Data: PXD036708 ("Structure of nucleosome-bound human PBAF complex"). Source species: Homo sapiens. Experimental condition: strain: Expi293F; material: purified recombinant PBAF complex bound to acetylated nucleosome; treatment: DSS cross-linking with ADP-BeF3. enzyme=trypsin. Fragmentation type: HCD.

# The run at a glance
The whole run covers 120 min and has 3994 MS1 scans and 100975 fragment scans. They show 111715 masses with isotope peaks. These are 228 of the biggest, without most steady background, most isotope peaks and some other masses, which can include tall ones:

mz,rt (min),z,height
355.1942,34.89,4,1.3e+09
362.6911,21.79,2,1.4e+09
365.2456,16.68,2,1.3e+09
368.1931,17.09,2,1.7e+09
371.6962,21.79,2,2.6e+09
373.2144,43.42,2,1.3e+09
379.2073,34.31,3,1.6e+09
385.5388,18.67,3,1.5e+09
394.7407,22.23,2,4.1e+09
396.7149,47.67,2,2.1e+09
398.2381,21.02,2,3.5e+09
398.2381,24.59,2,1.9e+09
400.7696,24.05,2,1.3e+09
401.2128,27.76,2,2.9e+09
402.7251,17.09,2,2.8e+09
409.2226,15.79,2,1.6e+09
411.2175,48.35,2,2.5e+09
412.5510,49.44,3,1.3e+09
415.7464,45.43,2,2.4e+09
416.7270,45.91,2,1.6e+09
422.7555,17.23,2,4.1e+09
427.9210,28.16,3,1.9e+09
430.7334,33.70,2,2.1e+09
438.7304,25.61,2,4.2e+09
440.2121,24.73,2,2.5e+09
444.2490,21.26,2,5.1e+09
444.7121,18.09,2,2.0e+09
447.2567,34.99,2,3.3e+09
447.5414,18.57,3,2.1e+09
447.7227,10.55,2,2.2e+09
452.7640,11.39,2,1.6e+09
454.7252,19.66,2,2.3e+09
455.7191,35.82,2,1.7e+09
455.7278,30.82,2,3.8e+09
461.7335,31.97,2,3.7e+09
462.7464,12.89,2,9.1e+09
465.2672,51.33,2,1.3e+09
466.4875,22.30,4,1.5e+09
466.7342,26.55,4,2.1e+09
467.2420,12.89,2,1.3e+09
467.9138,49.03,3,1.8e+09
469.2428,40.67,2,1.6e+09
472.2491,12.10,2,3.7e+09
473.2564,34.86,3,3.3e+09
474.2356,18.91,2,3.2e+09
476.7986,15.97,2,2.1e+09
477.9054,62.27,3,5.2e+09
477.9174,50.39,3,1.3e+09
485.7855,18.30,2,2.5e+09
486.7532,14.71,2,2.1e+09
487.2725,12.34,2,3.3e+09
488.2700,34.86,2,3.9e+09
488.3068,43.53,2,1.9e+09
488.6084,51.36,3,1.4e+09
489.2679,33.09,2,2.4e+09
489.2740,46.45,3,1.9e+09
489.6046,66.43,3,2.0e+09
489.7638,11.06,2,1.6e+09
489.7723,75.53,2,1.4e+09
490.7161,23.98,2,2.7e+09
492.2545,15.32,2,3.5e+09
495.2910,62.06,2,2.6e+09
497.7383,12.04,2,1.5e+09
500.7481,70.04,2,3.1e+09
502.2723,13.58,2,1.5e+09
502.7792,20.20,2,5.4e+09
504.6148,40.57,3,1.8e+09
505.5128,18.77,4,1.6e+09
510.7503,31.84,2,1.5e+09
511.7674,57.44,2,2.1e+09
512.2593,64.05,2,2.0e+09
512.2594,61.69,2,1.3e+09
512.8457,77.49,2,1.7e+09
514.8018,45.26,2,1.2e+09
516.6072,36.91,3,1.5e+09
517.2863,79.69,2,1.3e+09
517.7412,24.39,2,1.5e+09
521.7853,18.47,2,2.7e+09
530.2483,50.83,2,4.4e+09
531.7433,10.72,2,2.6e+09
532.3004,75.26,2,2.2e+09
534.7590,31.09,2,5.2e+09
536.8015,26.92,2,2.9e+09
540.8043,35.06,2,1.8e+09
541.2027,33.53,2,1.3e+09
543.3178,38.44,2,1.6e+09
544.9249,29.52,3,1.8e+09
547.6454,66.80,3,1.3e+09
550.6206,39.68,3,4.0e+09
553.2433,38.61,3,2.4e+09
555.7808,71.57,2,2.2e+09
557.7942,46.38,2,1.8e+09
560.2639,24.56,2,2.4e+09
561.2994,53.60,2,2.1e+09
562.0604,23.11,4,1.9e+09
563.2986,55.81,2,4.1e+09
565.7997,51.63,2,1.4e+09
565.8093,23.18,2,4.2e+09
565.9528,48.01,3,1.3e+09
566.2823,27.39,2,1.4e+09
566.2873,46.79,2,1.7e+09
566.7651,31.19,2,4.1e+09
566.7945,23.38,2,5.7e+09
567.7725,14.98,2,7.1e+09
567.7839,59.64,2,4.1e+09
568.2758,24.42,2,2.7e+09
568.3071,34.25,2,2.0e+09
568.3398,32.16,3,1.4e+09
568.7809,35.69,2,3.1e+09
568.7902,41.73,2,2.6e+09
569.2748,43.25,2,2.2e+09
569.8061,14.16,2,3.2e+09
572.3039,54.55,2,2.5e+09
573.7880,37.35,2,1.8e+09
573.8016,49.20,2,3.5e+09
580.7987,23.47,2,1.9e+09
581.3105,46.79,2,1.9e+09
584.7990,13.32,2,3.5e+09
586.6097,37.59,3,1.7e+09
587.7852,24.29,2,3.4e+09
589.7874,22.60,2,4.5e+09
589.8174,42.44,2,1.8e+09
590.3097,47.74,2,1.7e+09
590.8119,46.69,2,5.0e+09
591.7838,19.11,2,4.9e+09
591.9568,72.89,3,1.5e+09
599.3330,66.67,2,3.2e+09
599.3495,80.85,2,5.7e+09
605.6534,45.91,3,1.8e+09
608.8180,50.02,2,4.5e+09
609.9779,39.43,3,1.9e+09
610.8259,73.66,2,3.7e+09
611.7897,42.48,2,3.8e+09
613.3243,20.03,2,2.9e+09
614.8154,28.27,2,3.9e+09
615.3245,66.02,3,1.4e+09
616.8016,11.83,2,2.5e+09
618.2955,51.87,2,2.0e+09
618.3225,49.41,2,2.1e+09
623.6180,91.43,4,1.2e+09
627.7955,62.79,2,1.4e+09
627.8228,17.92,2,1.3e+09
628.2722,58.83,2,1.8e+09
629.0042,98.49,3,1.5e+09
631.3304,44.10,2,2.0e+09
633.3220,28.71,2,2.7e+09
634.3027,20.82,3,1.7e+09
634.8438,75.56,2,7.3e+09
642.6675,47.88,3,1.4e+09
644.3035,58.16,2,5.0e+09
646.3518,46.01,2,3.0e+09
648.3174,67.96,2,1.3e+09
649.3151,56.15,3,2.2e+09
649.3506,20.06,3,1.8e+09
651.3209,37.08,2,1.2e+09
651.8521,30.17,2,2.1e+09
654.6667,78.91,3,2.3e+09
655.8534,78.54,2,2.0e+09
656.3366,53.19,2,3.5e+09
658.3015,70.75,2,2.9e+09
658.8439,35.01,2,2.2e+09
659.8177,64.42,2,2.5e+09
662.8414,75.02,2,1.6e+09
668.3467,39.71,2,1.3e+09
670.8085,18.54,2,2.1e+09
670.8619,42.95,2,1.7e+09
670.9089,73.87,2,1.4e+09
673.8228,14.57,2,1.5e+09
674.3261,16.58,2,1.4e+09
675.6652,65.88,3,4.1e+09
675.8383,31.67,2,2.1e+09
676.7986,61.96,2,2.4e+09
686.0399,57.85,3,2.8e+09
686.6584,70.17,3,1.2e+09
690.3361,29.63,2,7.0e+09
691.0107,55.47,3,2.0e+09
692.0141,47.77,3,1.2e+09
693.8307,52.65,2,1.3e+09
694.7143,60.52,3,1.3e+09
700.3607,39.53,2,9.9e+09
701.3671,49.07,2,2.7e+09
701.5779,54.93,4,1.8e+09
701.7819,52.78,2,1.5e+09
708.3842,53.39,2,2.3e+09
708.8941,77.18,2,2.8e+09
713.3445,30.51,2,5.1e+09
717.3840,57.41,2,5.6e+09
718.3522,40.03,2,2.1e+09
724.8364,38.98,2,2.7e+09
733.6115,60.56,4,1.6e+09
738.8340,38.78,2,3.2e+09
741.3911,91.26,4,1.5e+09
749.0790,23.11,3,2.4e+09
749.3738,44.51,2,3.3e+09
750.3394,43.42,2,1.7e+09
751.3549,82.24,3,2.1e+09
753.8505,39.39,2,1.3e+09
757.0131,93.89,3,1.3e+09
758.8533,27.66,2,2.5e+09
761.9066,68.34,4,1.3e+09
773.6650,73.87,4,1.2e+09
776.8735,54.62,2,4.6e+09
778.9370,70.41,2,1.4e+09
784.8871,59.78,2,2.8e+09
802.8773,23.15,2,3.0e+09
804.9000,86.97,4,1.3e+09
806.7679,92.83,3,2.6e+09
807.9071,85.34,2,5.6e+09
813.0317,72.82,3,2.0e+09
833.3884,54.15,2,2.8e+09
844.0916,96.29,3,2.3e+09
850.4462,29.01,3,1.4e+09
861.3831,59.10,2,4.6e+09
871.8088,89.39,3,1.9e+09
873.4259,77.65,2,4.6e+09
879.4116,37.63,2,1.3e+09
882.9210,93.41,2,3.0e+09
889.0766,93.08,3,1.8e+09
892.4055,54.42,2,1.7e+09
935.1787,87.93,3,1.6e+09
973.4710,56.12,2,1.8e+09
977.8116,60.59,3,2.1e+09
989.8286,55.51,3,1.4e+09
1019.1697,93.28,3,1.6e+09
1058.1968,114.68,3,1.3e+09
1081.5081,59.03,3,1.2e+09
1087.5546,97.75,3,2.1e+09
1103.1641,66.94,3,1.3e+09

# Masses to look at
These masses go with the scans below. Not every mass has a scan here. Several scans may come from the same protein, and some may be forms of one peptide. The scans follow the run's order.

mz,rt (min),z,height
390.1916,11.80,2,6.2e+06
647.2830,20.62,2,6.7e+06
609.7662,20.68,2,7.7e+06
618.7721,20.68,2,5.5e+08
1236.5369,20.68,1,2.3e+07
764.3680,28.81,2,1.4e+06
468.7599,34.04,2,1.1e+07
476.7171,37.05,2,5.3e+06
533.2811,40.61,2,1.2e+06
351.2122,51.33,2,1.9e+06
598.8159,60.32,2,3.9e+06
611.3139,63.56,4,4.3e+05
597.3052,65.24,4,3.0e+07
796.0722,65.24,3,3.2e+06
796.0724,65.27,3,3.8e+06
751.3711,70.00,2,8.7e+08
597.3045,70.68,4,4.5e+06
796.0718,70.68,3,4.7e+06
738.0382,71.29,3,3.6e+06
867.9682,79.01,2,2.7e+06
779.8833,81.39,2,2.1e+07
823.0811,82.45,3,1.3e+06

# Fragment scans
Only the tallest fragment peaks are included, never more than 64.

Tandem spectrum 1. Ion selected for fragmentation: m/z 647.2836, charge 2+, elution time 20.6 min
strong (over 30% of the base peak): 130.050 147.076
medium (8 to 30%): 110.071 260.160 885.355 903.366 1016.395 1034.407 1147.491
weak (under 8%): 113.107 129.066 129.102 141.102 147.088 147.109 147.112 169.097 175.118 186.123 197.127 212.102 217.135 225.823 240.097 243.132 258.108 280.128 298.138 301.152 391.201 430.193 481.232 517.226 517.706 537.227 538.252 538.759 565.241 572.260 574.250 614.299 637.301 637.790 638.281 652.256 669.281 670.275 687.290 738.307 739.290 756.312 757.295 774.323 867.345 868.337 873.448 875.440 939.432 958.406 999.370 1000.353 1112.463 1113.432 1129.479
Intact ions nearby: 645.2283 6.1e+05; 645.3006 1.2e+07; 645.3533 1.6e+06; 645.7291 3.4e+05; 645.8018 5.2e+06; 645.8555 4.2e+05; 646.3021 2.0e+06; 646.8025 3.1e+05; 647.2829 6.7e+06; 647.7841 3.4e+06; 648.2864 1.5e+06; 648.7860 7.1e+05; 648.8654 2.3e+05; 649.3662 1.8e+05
Leading candidate: EQEK(cam)DSEMLQ
Conf.: about even
Other contenders: EQE(cam)KDSEMLQ (less likely)
From: AT-rich interactive domain-containing protein 2 (ARID2, Q68CP9), if the peptide is right
Labelled peaks (first sequence):
- 147.076: y1
- 130.050: y1-NH3
- 260.160: y2
- 1147.491: b9
- 1034.407: b8
- 903.366: b7
- 885.355: b7-H2O
- 1016.395: b8-H2O
- 1129.479: b9-H2O
- 129.066: y1-H2O
- 669.281: b5-H2O
- 240.097: b2-H2O
- 517.706: b8++
- 687.290: b5
- 258.108: b2
- 756.312: b6-H2O
- 638.281: precursor-H2O++
- 574.250: b9++
- 774.323: b6
- 243.132: y2-NH3
- 565.241: b9-H2O++
- 391.201: y3
- 517.226: internal-EK(cam)DS
- 757.295: b6-NH3
- 301.152: internal-K(cam)D
- 430.193: internal-EK(cam)D
- 572.260: b4

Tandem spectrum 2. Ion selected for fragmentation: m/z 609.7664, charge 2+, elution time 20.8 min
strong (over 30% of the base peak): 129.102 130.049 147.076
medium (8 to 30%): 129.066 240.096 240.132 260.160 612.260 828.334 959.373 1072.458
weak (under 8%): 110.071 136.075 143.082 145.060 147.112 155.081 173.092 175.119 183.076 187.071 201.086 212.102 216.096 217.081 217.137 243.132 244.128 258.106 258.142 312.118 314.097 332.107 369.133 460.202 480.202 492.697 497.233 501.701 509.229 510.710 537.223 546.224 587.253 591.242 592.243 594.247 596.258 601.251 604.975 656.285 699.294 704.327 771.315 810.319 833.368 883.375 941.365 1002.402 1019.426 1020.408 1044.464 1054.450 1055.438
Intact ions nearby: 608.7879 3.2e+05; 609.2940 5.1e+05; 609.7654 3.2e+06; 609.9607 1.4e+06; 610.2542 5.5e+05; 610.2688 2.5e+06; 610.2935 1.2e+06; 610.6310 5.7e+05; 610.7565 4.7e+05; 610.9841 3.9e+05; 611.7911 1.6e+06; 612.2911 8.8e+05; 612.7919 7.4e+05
Leading candidate: EQE(-h2o)KDSEMLQ
Conf.: about even
Other contenders: E(-h2o)QEKDSEMLQ (less likely); EQEKD(-h2o)SEMLQ (less likely)
From: AT-rich interactive domain-containing protein 2 (ARID2, Q68CP9)
Labelled peaks (first sequence):
- 147.076: y1
- 130.049: y1-NH3
- 1072.458: b9
- 260.160: y2
- 959.373: b8
- 828.334: b7
- 612.260: b5
- 240.132: internal-E(-h2o)K
- 129.066: y1-H2O
- 240.096: b2-H2O
- 601.251: precursor-NH3++
- 1054.450: b9-H2O
- 941.365: b8-H2O
- 1055.438: b9-NH3
- 243.132: y2-NH3
- 332.107: internal-DSE
- 497.233: b4
- 810.319: b7-H2O
- 699.294: b6
- 314.097: internal-DSE-H2O
- 594.247: b5-H2O
- 217.081: internal-SE
- 1044.464: a9
- 258.106: b2
- 833.368: y7-NH3
- 460.202: internal-KDSE
- 244.128: internal-KD

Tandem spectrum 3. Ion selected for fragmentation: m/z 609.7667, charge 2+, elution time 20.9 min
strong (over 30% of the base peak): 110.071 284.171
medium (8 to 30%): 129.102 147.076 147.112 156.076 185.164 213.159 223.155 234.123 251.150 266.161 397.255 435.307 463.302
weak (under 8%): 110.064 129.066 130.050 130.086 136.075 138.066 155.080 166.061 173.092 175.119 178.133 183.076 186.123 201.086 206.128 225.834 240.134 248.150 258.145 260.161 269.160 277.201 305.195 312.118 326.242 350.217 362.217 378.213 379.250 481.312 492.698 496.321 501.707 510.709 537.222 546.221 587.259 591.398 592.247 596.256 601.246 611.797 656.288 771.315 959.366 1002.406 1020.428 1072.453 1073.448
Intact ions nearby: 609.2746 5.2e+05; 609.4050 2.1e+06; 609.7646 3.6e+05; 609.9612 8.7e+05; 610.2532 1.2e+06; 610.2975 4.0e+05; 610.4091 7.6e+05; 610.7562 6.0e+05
Leading candidate: no reliable match

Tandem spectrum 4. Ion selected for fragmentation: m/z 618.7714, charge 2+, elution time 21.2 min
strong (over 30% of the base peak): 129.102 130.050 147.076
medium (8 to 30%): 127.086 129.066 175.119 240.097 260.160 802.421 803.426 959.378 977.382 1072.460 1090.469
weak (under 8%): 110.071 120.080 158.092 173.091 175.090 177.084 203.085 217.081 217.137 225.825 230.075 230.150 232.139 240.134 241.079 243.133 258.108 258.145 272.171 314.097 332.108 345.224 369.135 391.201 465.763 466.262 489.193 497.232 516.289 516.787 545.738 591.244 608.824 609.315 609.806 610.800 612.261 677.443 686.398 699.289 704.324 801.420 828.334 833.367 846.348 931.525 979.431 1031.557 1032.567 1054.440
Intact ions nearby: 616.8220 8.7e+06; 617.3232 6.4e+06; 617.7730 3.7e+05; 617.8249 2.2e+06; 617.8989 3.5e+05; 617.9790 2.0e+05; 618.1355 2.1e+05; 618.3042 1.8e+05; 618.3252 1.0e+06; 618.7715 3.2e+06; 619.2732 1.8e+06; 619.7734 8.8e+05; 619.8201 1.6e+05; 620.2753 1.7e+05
Leading candidate: EQEKDSEMLQ
Conf.: highly likely
From: AT-rich interactive domain-containing protein 2 (ARID2, Q68CP9)
Labelled peaks:
- 147.076: y1
- 130.050: y1-NH3
- 260.160: y2
- 1072.460: b9-H2O
- 1090.469: b9
- 959.378: b8-H2O
- 240.097: b2-H2O
- 129.066: y1-H2O
- 977.382: b8
- 240.134: internal-EK-H2O
- 828.334: b7-H2O
- 846.348: b7
- 979.431: y8
- 230.150: internal-EK-CO
- 612.261: b5-H2O
- 258.108: b2
- 699.289: b6-H2O
- 241.079: b2-NH3
- 369.135: b3-H2O
- 243.133: y2-NH3
- 217.081: internal-SE
- 489.193: b8++
- 545.738: b9++
- 391.201: y3
- 833.367: y7-NH3
- 332.108: internal-DSE
- 314.097: internal-DSE-H2O
- 497.232: b4-H2O
- 258.145: internal-EK

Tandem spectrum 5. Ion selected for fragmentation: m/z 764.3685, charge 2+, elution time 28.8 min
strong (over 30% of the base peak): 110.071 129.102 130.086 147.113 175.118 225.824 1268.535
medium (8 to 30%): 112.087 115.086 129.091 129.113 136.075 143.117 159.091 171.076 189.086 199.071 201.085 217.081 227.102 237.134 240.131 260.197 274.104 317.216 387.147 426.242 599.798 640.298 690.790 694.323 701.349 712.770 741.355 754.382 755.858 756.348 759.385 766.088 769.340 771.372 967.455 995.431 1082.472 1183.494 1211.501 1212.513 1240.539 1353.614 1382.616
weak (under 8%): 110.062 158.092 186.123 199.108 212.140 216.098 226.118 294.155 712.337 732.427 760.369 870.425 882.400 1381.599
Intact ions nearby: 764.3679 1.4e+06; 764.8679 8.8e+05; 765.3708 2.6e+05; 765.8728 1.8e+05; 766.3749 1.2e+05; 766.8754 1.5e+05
Leading candidate: (ac)-ASEGPREPESEGIK
Conf.: almost certain
From: Selenocysteine insertion sequence-binding protein 2 (SECISBP2, Q96T21)
Labelled peaks:
- 129.102: y1-H2O
- 147.113: y1
- 130.086: y1-NH3
- 1268.535: b12
- 317.216: y3
- 755.858: precursor-NH3++
- 1353.614: a13
- 995.431: b9
- 1212.513: b11 M+1
- 1211.501: b11
- 759.385: y7
- 769.340: b7
- 260.197: y2
- 1082.472: b10
- 201.085: b2
- 640.298: b6
- 112.087: Imm-R-NH3
- 129.113: Imm-R
- 1240.539: a12
- 599.798: y11++
- 387.147: b4
- 870.425: y8-H2O
- 1381.599: b13

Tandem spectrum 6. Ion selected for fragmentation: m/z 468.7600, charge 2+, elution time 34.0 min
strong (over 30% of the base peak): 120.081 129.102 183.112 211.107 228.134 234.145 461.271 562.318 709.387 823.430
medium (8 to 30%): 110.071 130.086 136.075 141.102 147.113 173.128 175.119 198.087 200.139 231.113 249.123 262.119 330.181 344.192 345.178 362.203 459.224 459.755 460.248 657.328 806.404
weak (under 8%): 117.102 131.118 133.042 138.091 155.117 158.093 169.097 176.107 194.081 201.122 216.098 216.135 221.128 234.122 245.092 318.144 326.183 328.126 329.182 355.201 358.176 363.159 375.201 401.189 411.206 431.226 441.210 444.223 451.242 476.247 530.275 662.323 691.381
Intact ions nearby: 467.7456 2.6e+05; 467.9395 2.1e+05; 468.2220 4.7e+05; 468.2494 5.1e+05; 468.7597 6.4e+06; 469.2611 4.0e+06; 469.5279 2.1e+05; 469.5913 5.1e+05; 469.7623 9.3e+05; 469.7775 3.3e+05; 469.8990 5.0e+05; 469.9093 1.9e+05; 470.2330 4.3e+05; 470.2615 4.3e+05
Leading candidate: LNFTVQSK
Conf.: almost certain
From: AT-rich interactive domain-containing protein 2 (ARID2, Q68CP9)
Labelled peaks:
- 709.387: y6
- 228.134: b2
- 183.112: internal-TV-H2O
- 562.318: y5
- 120.081: Imm-F
- 461.271: y4
- 823.430: y7
- 234.145: y2
- 211.107: b2-NH3
- 129.102: y1-H2O
- 345.178: y3-NH3
- 362.203: y3
- 200.139: a2
- 344.192: y3-H2O
- 147.113: y1
- 460.248: precursor-NH3++
- 806.404: y7-NH3
- 130.086: y1-NH3
- 173.128: internal-TV-CO
- 231.113: internal-FT-H2O
- 198.087: internal-QS-H2O
- 262.119: internal-NF
- 459.755: precursor-H2O++
- 459.224: b4-NH3
- 249.123: internal-FT
- 375.201: b3
- 221.128: internal-FT-CO
- 234.122: internal-NF-CO
- 216.098: internal-QS
- 216.135: y2-H2O
- 691.381: y6-H2O
- 201.122: internal-TV
- 329.182: internal-TVQ
- 476.247: b4
- 355.201: y6++
- 358.176: b3-NH3

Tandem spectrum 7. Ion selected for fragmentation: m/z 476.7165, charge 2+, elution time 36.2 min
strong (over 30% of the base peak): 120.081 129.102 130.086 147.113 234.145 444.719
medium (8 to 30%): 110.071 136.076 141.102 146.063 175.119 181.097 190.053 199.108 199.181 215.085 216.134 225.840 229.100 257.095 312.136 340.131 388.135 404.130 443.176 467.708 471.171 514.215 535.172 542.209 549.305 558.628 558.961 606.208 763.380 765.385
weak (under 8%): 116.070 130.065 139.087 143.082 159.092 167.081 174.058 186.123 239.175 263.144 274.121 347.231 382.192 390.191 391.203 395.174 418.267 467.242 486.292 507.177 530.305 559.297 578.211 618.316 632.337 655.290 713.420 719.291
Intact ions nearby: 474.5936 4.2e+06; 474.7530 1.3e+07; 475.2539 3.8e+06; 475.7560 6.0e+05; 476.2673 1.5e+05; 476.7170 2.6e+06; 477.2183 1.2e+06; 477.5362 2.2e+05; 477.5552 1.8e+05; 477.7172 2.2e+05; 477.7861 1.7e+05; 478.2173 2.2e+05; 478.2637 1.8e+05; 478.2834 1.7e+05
Leading candidate: EEQ(deam)M(ox)ASIK
Conf.: about even
From: Inhibitor of growth protein 3 (ING3, Q9NXR8), if the peptide is right
Labelled peaks:
- 129.102: y1-H2O
- 444.719: precursor-CH4SO++
- 147.113: y1
- 130.086: y1-NH3
- 606.208: b5
- 542.209: b5-CH4SO
- 535.172: b4
- 471.171: b4-CH4SO
- 388.135: b3
- 467.708: precursor-H2O++
- 347.231: y3
- 418.267: y4
- 578.211: a5
- 507.177: a4

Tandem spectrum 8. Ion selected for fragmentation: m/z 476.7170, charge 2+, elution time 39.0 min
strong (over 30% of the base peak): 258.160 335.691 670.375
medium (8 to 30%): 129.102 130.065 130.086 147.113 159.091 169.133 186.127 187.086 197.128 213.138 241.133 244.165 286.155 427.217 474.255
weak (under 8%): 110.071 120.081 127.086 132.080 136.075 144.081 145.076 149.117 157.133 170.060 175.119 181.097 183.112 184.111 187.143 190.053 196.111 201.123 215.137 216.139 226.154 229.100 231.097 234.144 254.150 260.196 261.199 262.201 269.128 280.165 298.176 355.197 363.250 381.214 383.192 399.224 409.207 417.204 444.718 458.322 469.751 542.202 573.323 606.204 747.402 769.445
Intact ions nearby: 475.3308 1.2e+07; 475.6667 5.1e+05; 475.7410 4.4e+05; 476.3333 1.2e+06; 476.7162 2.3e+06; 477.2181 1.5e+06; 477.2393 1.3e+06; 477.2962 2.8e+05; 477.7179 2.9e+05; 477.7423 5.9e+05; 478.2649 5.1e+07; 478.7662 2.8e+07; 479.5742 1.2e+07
Leading candidate: EEQ(deam)M(ox)ASIK
Conf.: less likely
From: Inhibitor of growth protein 3 (ING3, Q9NXR8), if the peptide is right
Labelled peaks:
- 129.102: y1-H2O
- 147.113: y1
- 130.086: y1-NH3
- 444.718: precursor-CH4SO++
- 231.097: a2
- 260.196: y2
- 201.123: y4-NH3++
- 606.204: b5

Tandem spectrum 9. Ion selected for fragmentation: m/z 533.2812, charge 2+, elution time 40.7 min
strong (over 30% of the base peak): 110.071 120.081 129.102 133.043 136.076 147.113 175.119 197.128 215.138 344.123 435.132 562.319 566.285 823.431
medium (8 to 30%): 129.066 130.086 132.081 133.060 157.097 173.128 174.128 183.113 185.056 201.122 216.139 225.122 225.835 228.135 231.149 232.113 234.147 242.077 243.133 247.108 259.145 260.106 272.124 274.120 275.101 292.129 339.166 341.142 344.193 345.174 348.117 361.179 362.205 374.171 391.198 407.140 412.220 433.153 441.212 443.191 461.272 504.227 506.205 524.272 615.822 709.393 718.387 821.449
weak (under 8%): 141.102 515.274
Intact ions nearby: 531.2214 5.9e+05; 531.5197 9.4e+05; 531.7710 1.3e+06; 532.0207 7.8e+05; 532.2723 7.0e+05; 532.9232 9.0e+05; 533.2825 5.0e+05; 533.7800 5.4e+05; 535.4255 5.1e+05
Against scan 6, this peptide measures about 129.04 Da heavier. The peaks in common include that scan's y1, y2, y3, y4, y5, y6 and y7.
Leading candidate: ELNFTVQSK
Conf.: almost certain
From: AT-rich interactive domain-containing protein 2 (ARID2, Q68CP9)
Labelled peaks:
- 129.102: y1-H2O
- 215.138: a2
- 120.081: Imm-F
- 562.319: y5
- 147.113: y1
- 823.431: y7
- 339.166: b3-H2O
- 130.086: y1-NH3
- 234.147: y2
- 709.393: y6
- 362.205: y3
- 461.272: y4
- 345.174: y3-NH3
- 243.133: b2
- 225.122: b2-H2O
- 344.193: y3-H2O
- 412.220: y7++
- 524.272: precursor-H2O++

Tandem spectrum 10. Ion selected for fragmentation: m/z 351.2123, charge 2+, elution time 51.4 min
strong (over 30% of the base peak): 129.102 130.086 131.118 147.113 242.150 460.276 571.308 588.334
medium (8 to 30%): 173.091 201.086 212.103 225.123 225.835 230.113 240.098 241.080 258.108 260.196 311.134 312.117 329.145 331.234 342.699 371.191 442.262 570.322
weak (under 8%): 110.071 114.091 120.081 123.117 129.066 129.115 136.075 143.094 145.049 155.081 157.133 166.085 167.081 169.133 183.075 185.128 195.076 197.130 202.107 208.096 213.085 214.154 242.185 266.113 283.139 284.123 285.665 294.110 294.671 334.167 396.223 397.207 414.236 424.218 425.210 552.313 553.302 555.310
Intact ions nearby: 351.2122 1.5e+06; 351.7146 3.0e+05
Leading candidate: LGAEIAK
Conf.: about even
Other contenders: LGAEAIK (less likely)
From: SUMO-activating enzyme subunit 1 (SAE1, Q9UBE0), if the peptide is right
Labelled peaks (first sequence):
- 588.334: y6
- 460.276: y4
- 147.113: y1
- 571.308: y6-NH3
- 129.102: y1-H2O
- 130.086: y1-NH3
- 242.150: b3
- 331.234: y3
- 258.108: internal-GAE
- 570.322: y6-H2O
- 342.699: precursor-NH3++
- 201.086: internal-AE
- 240.098: internal-GAE-H2O
- 442.262: y4-H2O
- 173.091: internal-AE-CO
- 371.191: b4
- 157.133: internal-IA-CO
- 183.075: internal-AE-H2O
- 129.066: internal-GA
- 285.665: y6-H2O++
- 214.154: a3
- 294.671: y6++
- 555.310: b6
- 185.128: internal-IA

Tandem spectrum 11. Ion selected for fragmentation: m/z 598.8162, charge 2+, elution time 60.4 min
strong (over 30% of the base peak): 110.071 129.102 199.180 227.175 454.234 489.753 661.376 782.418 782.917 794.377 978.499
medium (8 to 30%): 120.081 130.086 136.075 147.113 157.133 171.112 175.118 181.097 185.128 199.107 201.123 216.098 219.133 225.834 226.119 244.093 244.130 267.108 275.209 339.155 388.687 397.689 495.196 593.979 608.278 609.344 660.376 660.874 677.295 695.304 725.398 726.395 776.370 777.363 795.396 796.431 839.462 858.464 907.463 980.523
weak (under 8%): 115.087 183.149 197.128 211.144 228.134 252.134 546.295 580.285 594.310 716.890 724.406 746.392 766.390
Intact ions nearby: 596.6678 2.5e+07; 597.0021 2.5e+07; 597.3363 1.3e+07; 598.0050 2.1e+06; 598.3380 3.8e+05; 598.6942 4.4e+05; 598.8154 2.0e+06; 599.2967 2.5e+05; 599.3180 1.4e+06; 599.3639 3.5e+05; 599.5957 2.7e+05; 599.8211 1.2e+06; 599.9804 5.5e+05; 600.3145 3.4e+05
Leading candidate: HENNLSVLAIS
Conf.: almost certain
From: AT-rich interactive domain-containing protein 2 (ARID2, Q68CP9)
Labelled peaks:
- 489.753: b9++
- 978.499: b9
- 454.234: b8++
- 110.071: Imm-H
- 794.377: b7
- 677.295: b6-H2O
- 907.463: b8
- 219.133: y2
- 185.128: internal-LA
- 388.687: b7-H2O++
- 157.133: internal-LA-CO
- 776.370: b7-H2O
- 495.196: b4
- 695.304: b6
- 339.155: b6-H2O++
- 608.278: b5
- 267.108: b2
- 244.093: internal-EN
- 201.123: y2-H2O
- 397.689: b7++
- 216.098: internal-EN-CO
- 228.134: internal-NL
- 546.295: b10++
- 580.285: a5

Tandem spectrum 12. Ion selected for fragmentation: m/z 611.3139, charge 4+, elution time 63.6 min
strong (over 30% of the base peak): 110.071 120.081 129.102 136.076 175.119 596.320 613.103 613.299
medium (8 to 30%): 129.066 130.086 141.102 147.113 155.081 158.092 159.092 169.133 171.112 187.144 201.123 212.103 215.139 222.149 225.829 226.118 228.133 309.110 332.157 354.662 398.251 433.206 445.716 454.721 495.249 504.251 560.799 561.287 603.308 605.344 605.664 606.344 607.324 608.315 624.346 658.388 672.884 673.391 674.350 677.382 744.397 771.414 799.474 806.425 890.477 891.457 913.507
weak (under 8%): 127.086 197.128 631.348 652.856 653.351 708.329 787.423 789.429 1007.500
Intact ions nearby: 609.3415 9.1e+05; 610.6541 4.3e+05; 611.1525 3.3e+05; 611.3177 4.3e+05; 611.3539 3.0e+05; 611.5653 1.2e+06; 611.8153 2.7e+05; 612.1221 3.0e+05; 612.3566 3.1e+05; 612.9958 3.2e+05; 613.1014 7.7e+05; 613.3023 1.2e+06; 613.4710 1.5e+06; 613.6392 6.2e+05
Leading candidate: RH(cam)ENNLSVLAISNMEASSTLAK
Conf.: less likely
Other contenders: (cam)-RHENNLSVLAISNMEASSTLAK (less likely); RHE(cam)NNLSVLAISNMEASSTLAK (less likely)
From: AT-rich interactive domain-containing protein 2 (ARID2, Q68CP9), if the peptide is right
Labelled peaks (first sequence):
- 110.071: Imm-H
- 129.102: y1-H2O
- 596.320: b10++
- 147.113: y1
- 677.382: y7
- 806.425: y8
- 130.086: y1-NH3
- 445.716: b7-H2O++
- 495.249: b8-H2O++
- 606.344: y6
- 560.799: b9++
- 504.251: b8++
- 454.721: b7++
- 354.662: b5++
- 201.123: y2-NH3
- 1007.500: b8
- 652.856: b11++

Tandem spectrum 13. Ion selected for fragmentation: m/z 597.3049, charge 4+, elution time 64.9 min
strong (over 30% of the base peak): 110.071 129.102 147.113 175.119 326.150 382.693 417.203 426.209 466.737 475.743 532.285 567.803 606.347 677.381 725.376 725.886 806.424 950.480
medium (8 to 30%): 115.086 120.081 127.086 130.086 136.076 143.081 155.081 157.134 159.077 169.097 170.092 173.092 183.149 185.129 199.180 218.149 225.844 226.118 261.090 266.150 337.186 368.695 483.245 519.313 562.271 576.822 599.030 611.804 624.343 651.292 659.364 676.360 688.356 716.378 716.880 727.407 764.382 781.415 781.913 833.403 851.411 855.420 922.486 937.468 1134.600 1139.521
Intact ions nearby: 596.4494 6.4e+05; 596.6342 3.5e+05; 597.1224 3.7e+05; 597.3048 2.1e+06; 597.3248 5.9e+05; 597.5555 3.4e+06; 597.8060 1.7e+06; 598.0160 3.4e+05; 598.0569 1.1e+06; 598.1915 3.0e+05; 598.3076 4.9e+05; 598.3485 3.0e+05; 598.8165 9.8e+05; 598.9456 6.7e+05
Leading candidate: RHENNLSVLAISN(deam)MEASSTLAK
Conf.: almost certain
From: AT-rich interactive domain-containing protein 2 (ARID2, Q68CP9)
Labelled peaks:
- 567.803: b10++
- 677.381: y7
- 806.424: y8
- 417.203: b7-H2O++
- 129.102: y1-H2O
- 606.347: y6
- 110.071: Imm-H
- 725.376: b13++
- 532.285: b9++
- 466.737: b8-H2O++
- 950.480: b8
- 147.113: y1
- 426.209: b7++
- 326.150: b5++
- 475.743: b8++
- 382.693: b6++
- 157.134: internal-LA-CO
- 218.149: y2
- 624.343: b11++
- 651.292: b5
- 833.403: b7-H2O
- 130.086: y1-NH3
- 851.411: b7
- 519.313: y5
- 937.468: y9
- 185.129: internal-LA
- 1134.600: b10
- 922.486: a8
- 1139.521: y11
- 855.420: b15++
- 261.090: internal-ME
- 764.382: b6
- 159.077: internal-AS

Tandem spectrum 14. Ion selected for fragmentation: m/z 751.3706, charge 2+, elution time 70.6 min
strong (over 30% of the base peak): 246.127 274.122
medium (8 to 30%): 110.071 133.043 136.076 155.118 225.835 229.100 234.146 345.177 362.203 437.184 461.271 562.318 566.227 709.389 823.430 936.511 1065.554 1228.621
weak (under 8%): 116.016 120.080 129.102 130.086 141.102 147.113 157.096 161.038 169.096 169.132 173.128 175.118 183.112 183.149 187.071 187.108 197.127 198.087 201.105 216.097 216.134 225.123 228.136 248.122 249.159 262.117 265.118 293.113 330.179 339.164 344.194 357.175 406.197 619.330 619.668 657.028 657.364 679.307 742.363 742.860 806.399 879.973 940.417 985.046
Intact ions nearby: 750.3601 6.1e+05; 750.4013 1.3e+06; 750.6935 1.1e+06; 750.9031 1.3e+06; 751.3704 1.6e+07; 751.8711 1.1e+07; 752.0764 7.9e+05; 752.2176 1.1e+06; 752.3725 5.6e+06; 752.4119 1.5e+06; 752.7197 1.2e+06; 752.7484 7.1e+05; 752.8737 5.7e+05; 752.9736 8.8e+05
Compared with scan 9, the neutral mass is about 436.18 Da heavier. Recurring here: that scan's y1, y2, y3, y4, y5, y6 and y7. Moved by the same mass: scan 9's b2 to 679.307 (b5 here).
Leading candidate: C(cam)LYELNFTVQSK
Conf.: almost certain
From: AT-rich interactive domain-containing protein 2 (ARID2, Q68CP9)
Labelled peaks:
- 246.127: a2
- 274.122: b2
- 1228.621: y10
- 136.076: Imm-Y
- 823.430: y7
- 133.043: a1
- 437.184: b3
- 1065.554: y9
- 936.511: y8
- 362.203: y3
- 562.318: y5
- 234.146: y2
- 709.389: y6
- 345.177: y3-NH3
- 566.227: b4
- 461.271: y4
- 293.113: internal-YE
- 742.860: precursor-NH3++
- 129.102: y1-H2O
- 742.363: precursor-H2O++
- 147.113: y1
- 344.194: y3-H2O
- 228.136: internal-LN
- 679.307: b5
- 265.118: internal-YE-CO
- 120.080: Imm-F
- 262.117: internal-NF
- 406.197: internal-LYE
- 357.175: internal-ELN
- 339.164: internal-ELN-H2O
- 216.097: internal-QS
- 130.086: y1-NH3
- 940.417: b7
- 198.087: internal-QS-H2O
- 216.134: y2-H2O
- 806.399: y7-NH3

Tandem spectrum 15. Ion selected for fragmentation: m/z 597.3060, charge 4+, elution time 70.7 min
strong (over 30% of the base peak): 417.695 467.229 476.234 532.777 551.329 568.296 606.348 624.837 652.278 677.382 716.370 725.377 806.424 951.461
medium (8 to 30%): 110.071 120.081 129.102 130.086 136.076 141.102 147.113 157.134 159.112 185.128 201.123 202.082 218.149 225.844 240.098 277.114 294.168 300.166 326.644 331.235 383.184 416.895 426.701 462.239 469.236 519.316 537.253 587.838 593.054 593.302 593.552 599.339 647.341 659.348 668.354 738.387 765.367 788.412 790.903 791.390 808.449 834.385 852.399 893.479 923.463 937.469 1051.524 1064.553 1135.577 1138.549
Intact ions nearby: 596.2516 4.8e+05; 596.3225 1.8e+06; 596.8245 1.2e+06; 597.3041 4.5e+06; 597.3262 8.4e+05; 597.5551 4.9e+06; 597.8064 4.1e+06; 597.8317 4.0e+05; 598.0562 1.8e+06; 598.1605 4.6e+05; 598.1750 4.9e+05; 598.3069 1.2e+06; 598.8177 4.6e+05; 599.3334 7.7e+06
The same precursor as scan 13, but 6 min later. A modification may sit on another residue here, which would move the fragments between the two sites. Recurring here: scan 13's b13++, y1, y2, y5, y6, y7, y8 and y9.
Leading candidate: RHENN(deam)LSVLAISNMEASSTLAK
Conf.: highly likely
Other contenders: RHEN(deam)NLSVLAISNMEASSTLAK (less likely)
From: AT-rich interactive domain-containing protein 2 (ARID2, Q68CP9)
Labelled peaks (first sequence):
- 568.296: b10++
- 677.382: y7
- 806.424: y8
- 532.777: b9++
- 606.348: y6
- 467.229: b8-H2O++
- 951.461: b8
- 417.695: b7-H2O++
- 624.837: b11++
- 716.370: b13-H2O++
- 652.278: b5
- 476.234: b8++
- 725.377: b13++
- 426.701: b7++
- 326.644: b5++
- 147.113: y1
- 218.149: y2
- 659.348: b12-H2O++
- 129.102: y1-H2O
- 834.385: b7-H2O
- 937.469: y9
- 1135.577: b10
- 852.399: b7
- 765.367: b6
- 383.184: b6++
- 202.082: internal-SN
- 157.134: internal-LA-CO
- 668.354: b12++
- 519.316: y5
- 790.903: b14++
- 593.302: precursor-NH3++++ M+1
- 923.463: a8
- 185.128: internal-LA
- 593.552: precursor-NH3++++ M+2
- 593.054: precursor-NH3++++
- 130.086: y1-NH3
- 1138.549: y11
- 1064.553: b9
- 201.123: y2-NH3
- 537.253: b4
- 1051.524: y10
- 110.071: Imm-H
- 416.895: b11+++
- 788.412: y8-H2O
- 331.235: y3
- 469.236: y9++
- 294.168: b2

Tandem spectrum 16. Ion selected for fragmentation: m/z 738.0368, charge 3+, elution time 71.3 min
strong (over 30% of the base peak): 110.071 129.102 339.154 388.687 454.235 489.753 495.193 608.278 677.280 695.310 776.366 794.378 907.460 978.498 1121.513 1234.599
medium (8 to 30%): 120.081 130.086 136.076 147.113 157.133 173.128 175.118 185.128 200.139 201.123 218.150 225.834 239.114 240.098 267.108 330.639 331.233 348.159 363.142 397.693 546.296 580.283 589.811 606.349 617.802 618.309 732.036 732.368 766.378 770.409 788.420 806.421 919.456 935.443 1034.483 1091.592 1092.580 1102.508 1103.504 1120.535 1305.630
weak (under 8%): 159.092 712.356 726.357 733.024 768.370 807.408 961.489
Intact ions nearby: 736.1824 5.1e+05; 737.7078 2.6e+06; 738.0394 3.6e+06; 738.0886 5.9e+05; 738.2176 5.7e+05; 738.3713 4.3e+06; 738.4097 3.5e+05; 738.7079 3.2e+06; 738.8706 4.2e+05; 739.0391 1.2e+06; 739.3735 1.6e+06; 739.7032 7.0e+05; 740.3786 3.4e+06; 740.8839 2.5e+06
Compared with scan 11, this peptide measures about 1015.47 Da heavier. Shared peaks include that scan's b6, b7, b7++, b8, b8++, b9, b9++ and b10++. Shifted by that mass: scan 11's y2 to 1234.599 (y12 here).
Leading candidate: HENNLSVLAISN(-nh3)MEASSTLAK
Conf.: more likely than not
From: AT-rich interactive domain-containing protein 2 (ARID2, Q68CP9), if the peptide is right
Labelled peaks:
- 794.378: b7
- 978.498: b9
- 1121.513: y11
- 110.071: Imm-H
- 489.753: b9++
- 454.235: b8++
- 129.102: y1-H2O
- 695.310: b6
- 388.687: b7-H2O++
- 907.460: b8
- 776.366: b7-H2O
- 608.278: b5
- 495.193: b4
- 339.154: b6-H2O++
- 1234.599: y12
- 1034.483: y10
- 267.108: b2
- 218.150: y2
- 147.113: y1
- 732.368: precursor-H2O+++ M+1
- 1305.630: y13
- 546.296: b10++
- 157.133: internal-LA-CO
- 185.128: internal-LA
- 589.811: b11++
- 1091.592: b10
- 397.693: b7++
- 732.036: precursor-H2O+++
- 788.420: y8-H2O
- 130.086: y1-NH3
- 1103.504: y11-H2O
- 618.309: y12++ M+1
- 617.802: y12++
- 201.123: y2-NH3
- 348.159: b6++
- 580.283: a5
- 606.349: y6
- 200.139: y2-H2O
- 363.142: b3-H2O
- 239.114: a2
- 806.421: y8
- 766.378: a7
- 331.233: y3
- 919.456: y9-H2O

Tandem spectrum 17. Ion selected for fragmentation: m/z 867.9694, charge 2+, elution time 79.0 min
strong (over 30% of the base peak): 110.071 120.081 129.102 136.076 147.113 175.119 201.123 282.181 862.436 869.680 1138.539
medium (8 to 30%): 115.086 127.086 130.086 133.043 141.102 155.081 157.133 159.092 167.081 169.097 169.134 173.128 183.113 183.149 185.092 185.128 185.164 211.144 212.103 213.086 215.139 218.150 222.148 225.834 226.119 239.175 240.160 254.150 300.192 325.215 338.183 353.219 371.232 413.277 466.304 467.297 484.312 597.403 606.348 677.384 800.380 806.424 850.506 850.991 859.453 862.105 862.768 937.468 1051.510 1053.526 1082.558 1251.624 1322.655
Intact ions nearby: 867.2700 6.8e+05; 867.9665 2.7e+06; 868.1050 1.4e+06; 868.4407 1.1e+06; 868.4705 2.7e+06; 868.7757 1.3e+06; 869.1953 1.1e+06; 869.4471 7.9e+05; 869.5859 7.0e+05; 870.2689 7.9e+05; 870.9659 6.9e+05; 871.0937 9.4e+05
Against scan 13, this peptide measures about 651.27 Da lighter. Shared peaks include that scan's y1, y2, y6, y7, y8 and y9.
Leading candidate: LSVLAISNMEASSTLAK
Conf.: almost certain
From: AT-rich interactive domain-containing protein 2 (ARID2, Q68CP9)
Labelled peaks:
- 1138.539: y11
- 129.102: y1-H2O
- 282.181: b3-H2O
- 201.123: b2
- 147.113: y1
- 1251.624: y12
- 1322.655: y13
- 300.192: b3
- 173.128: a2
- 1051.510: y10
- 484.312: b5
- 806.424: y8
- 859.453: precursor-NH3++
- 466.304: b5-H2O
- 130.086: y1-NH3
- 677.384: y7
- 218.150: y2
- 371.232: internal-SVLA
- 937.468: y9
- 183.113: b2-H2O
- 597.403: b6
- 413.277: b4
- 606.348: y6

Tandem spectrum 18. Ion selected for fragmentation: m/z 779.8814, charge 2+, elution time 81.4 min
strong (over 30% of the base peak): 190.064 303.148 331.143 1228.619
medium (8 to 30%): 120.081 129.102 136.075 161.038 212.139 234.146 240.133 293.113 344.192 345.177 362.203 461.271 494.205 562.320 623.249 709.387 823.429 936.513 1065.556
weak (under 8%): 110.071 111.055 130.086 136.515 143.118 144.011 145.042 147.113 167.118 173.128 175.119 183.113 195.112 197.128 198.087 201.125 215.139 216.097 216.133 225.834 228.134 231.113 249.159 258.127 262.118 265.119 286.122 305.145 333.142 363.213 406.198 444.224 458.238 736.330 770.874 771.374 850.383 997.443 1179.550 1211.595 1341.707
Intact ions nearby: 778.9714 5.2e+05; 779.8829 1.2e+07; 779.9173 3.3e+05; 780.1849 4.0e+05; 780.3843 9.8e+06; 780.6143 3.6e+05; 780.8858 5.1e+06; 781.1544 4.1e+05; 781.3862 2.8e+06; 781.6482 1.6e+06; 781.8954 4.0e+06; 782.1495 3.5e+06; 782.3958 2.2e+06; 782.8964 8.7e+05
Compared with scan 14, the neutral mass is about 57.02 Da heavier. Recurring here: that scan's y3, y4, y5, y6, y7, y8, y9 and y10. Moved by the same mass: scan 14's b2 to 331.143, b3 to 494.205, b4 to 623.249, b5 to 736.330, b7 to 997.443.
Leading candidate: (cam)-C(cam)LYELNFTVQSK
Conf.: more likely than not
From: AT-rich interactive domain-containing protein 2 (ARID2, Q68CP9), if the peptide is right
Labelled peaks:
- 303.148: a2
- 331.143: b2
- 1228.619: y10
- 190.064: a1
- 1065.556: y9
- 823.429: y7
- 936.513: y8
- 362.203: y3
- 234.146: y2
- 136.075: Imm-Y
- 494.205: b3
- 623.249: b4
- 562.320: y5
- 129.102: y1-H2O
- 345.177: y3-NH3
- 709.387: y6
- 461.271: y4
- 120.081: Imm-F
- 344.192: y3-H2O
- 293.113: internal-YE
- 771.374: precursor-NH3++
- 147.113: y1
- 228.134: internal-LN
- 736.330: b5
- 997.443: b7
- 130.086: y1-NH3
- 850.383: b6
- 265.119: internal-YE-CO
- 262.118: internal-NF
- 770.874: precursor-H2O++
- 1179.550: b9-H2O
- 216.097: internal-QS
- 198.087: internal-QS-H2O
- 406.198: internal-LYE
- 173.128: internal-TV-CO
- 1341.707: y11
- 1211.595: y10-NH3
- 216.133: y2-H2O
- 183.113: internal-TV-H2O
- 201.125: internal-TV

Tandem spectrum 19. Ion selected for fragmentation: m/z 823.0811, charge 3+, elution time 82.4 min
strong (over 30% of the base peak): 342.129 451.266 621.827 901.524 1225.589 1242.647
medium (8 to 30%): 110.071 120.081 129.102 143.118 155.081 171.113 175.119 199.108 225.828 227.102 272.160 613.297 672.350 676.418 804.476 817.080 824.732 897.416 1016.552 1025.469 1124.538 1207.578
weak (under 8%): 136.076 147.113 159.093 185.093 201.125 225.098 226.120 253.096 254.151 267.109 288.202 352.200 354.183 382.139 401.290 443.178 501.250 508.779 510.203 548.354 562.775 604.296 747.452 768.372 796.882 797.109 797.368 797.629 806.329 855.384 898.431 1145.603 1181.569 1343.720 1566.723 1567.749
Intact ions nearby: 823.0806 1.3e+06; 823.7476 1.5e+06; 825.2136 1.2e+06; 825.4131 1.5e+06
Leading candidate: GLTMLDHEQVTPEDPGAQFLIR
Conf.: almost certain
From: SUMO-activating enzyme subunit 1 (SAE1, Q9UBE0)
Labelled peaks:
- 901.524: y8
- 621.827: y11++
- 1242.647: y11
- 1225.589: b11
- 342.129: internal-PED
- 451.266: y8++
- 1124.538: b10
- 110.071: Imm-H
- 175.119: y1
- 613.297: b11++
- 143.118: a2
- 1016.552: y9
- 672.350: y12++
- 1025.469: b9
- 1207.578: b11-H2O
- 804.476: y7
- 199.108: internal-TP
- 227.102: internal-PE
- 120.081: Imm-F
- 171.113: b2
- 272.160: b3
- 817.080: precursor-H2O+++
- 897.416: b8
- 676.418: y5
- 155.081: internal-PG
- 562.775: b10++
- 1145.603: y10
- 548.354: y4
- 267.109: internal-HE
- 443.178: internal-TPED
- 1566.723: b14
- 508.779: y9++
- 604.296: b11-H2O++
- 288.202: y2
- 226.120: internal-PGA
- 747.452: y6
- 254.151: b3-H2O
- 401.290: y3
- 768.372: b7
- 201.125: internal-VT

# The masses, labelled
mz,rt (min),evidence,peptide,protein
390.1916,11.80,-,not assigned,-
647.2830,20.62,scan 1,EQEK(cam)DSEMLQ (uncertain),"ARID2, if the peptide is right"
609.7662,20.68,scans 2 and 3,EQE(-h2o)KDSEMLQ (site uncertain),ARID2
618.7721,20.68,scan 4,EQEKDSEMLQ,ARID2
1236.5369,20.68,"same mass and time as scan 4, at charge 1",EQEKDSEMLQ,ARID2
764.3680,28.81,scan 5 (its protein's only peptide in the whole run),(ac)-ASEGPREPESEGIK,SECISBP2 (rests on one peptide)
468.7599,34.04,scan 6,LNFTVQSK,ARID2
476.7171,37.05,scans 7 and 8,EEQ(deam)M(ox)ASIK (uncertain),"ING3, if the peptide is right"
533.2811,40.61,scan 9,ELNFTVQSK,ARID2
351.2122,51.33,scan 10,LGAEIAK (only a guess),"SAE1, if the peptide is right"
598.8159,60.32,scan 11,HENNLSVLAIS,ARID2
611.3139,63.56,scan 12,RH(cam)ENNLSVLAISNMEASSTLAK (only a guess),"ARID2, if the peptide is right"
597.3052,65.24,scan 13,RHENNLSVLAISN(deam)MEASSTLAK,ARID2
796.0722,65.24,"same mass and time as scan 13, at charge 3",RHENNLSVLAISN(deam)MEASSTLAK,ARID2
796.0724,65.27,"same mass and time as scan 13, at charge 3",RHENNLSVLAISN(deam)MEASSTLAK,ARID2
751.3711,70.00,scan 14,C(cam)LYELNFTVQSK,ARID2
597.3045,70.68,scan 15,RHENN(deam)LSVLAISNMEASSTLAK (site uncertain),ARID2
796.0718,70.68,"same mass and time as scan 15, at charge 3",RHENN(deam)LSVLAISNMEASSTLAK (site uncertain),ARID2
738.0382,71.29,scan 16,HENNLSVLAISN(-nh3)MEASSTLAK (uncertain),"ARID2, if the peptide is right"
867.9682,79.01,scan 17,LSVLAISNMEASSTLAK,ARID2
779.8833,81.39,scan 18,(cam)-C(cam)LYELNFTVQSK (uncertain),"ARID2, if the peptide is right"
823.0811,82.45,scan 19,GLTMLDHEQVTPEDPGAQFLIR,SAE1

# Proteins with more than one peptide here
- Scans 2, 4, 6, 9, 11, 13, 14, 15 and 17: 7 peptides of AT-rich interactive domain-containing protein 2 (ARID2, Q68CP9). These scans cover residues 1792-1835 of its 1835 residues. Scans 1, 12, 16 and 18 may belong here too.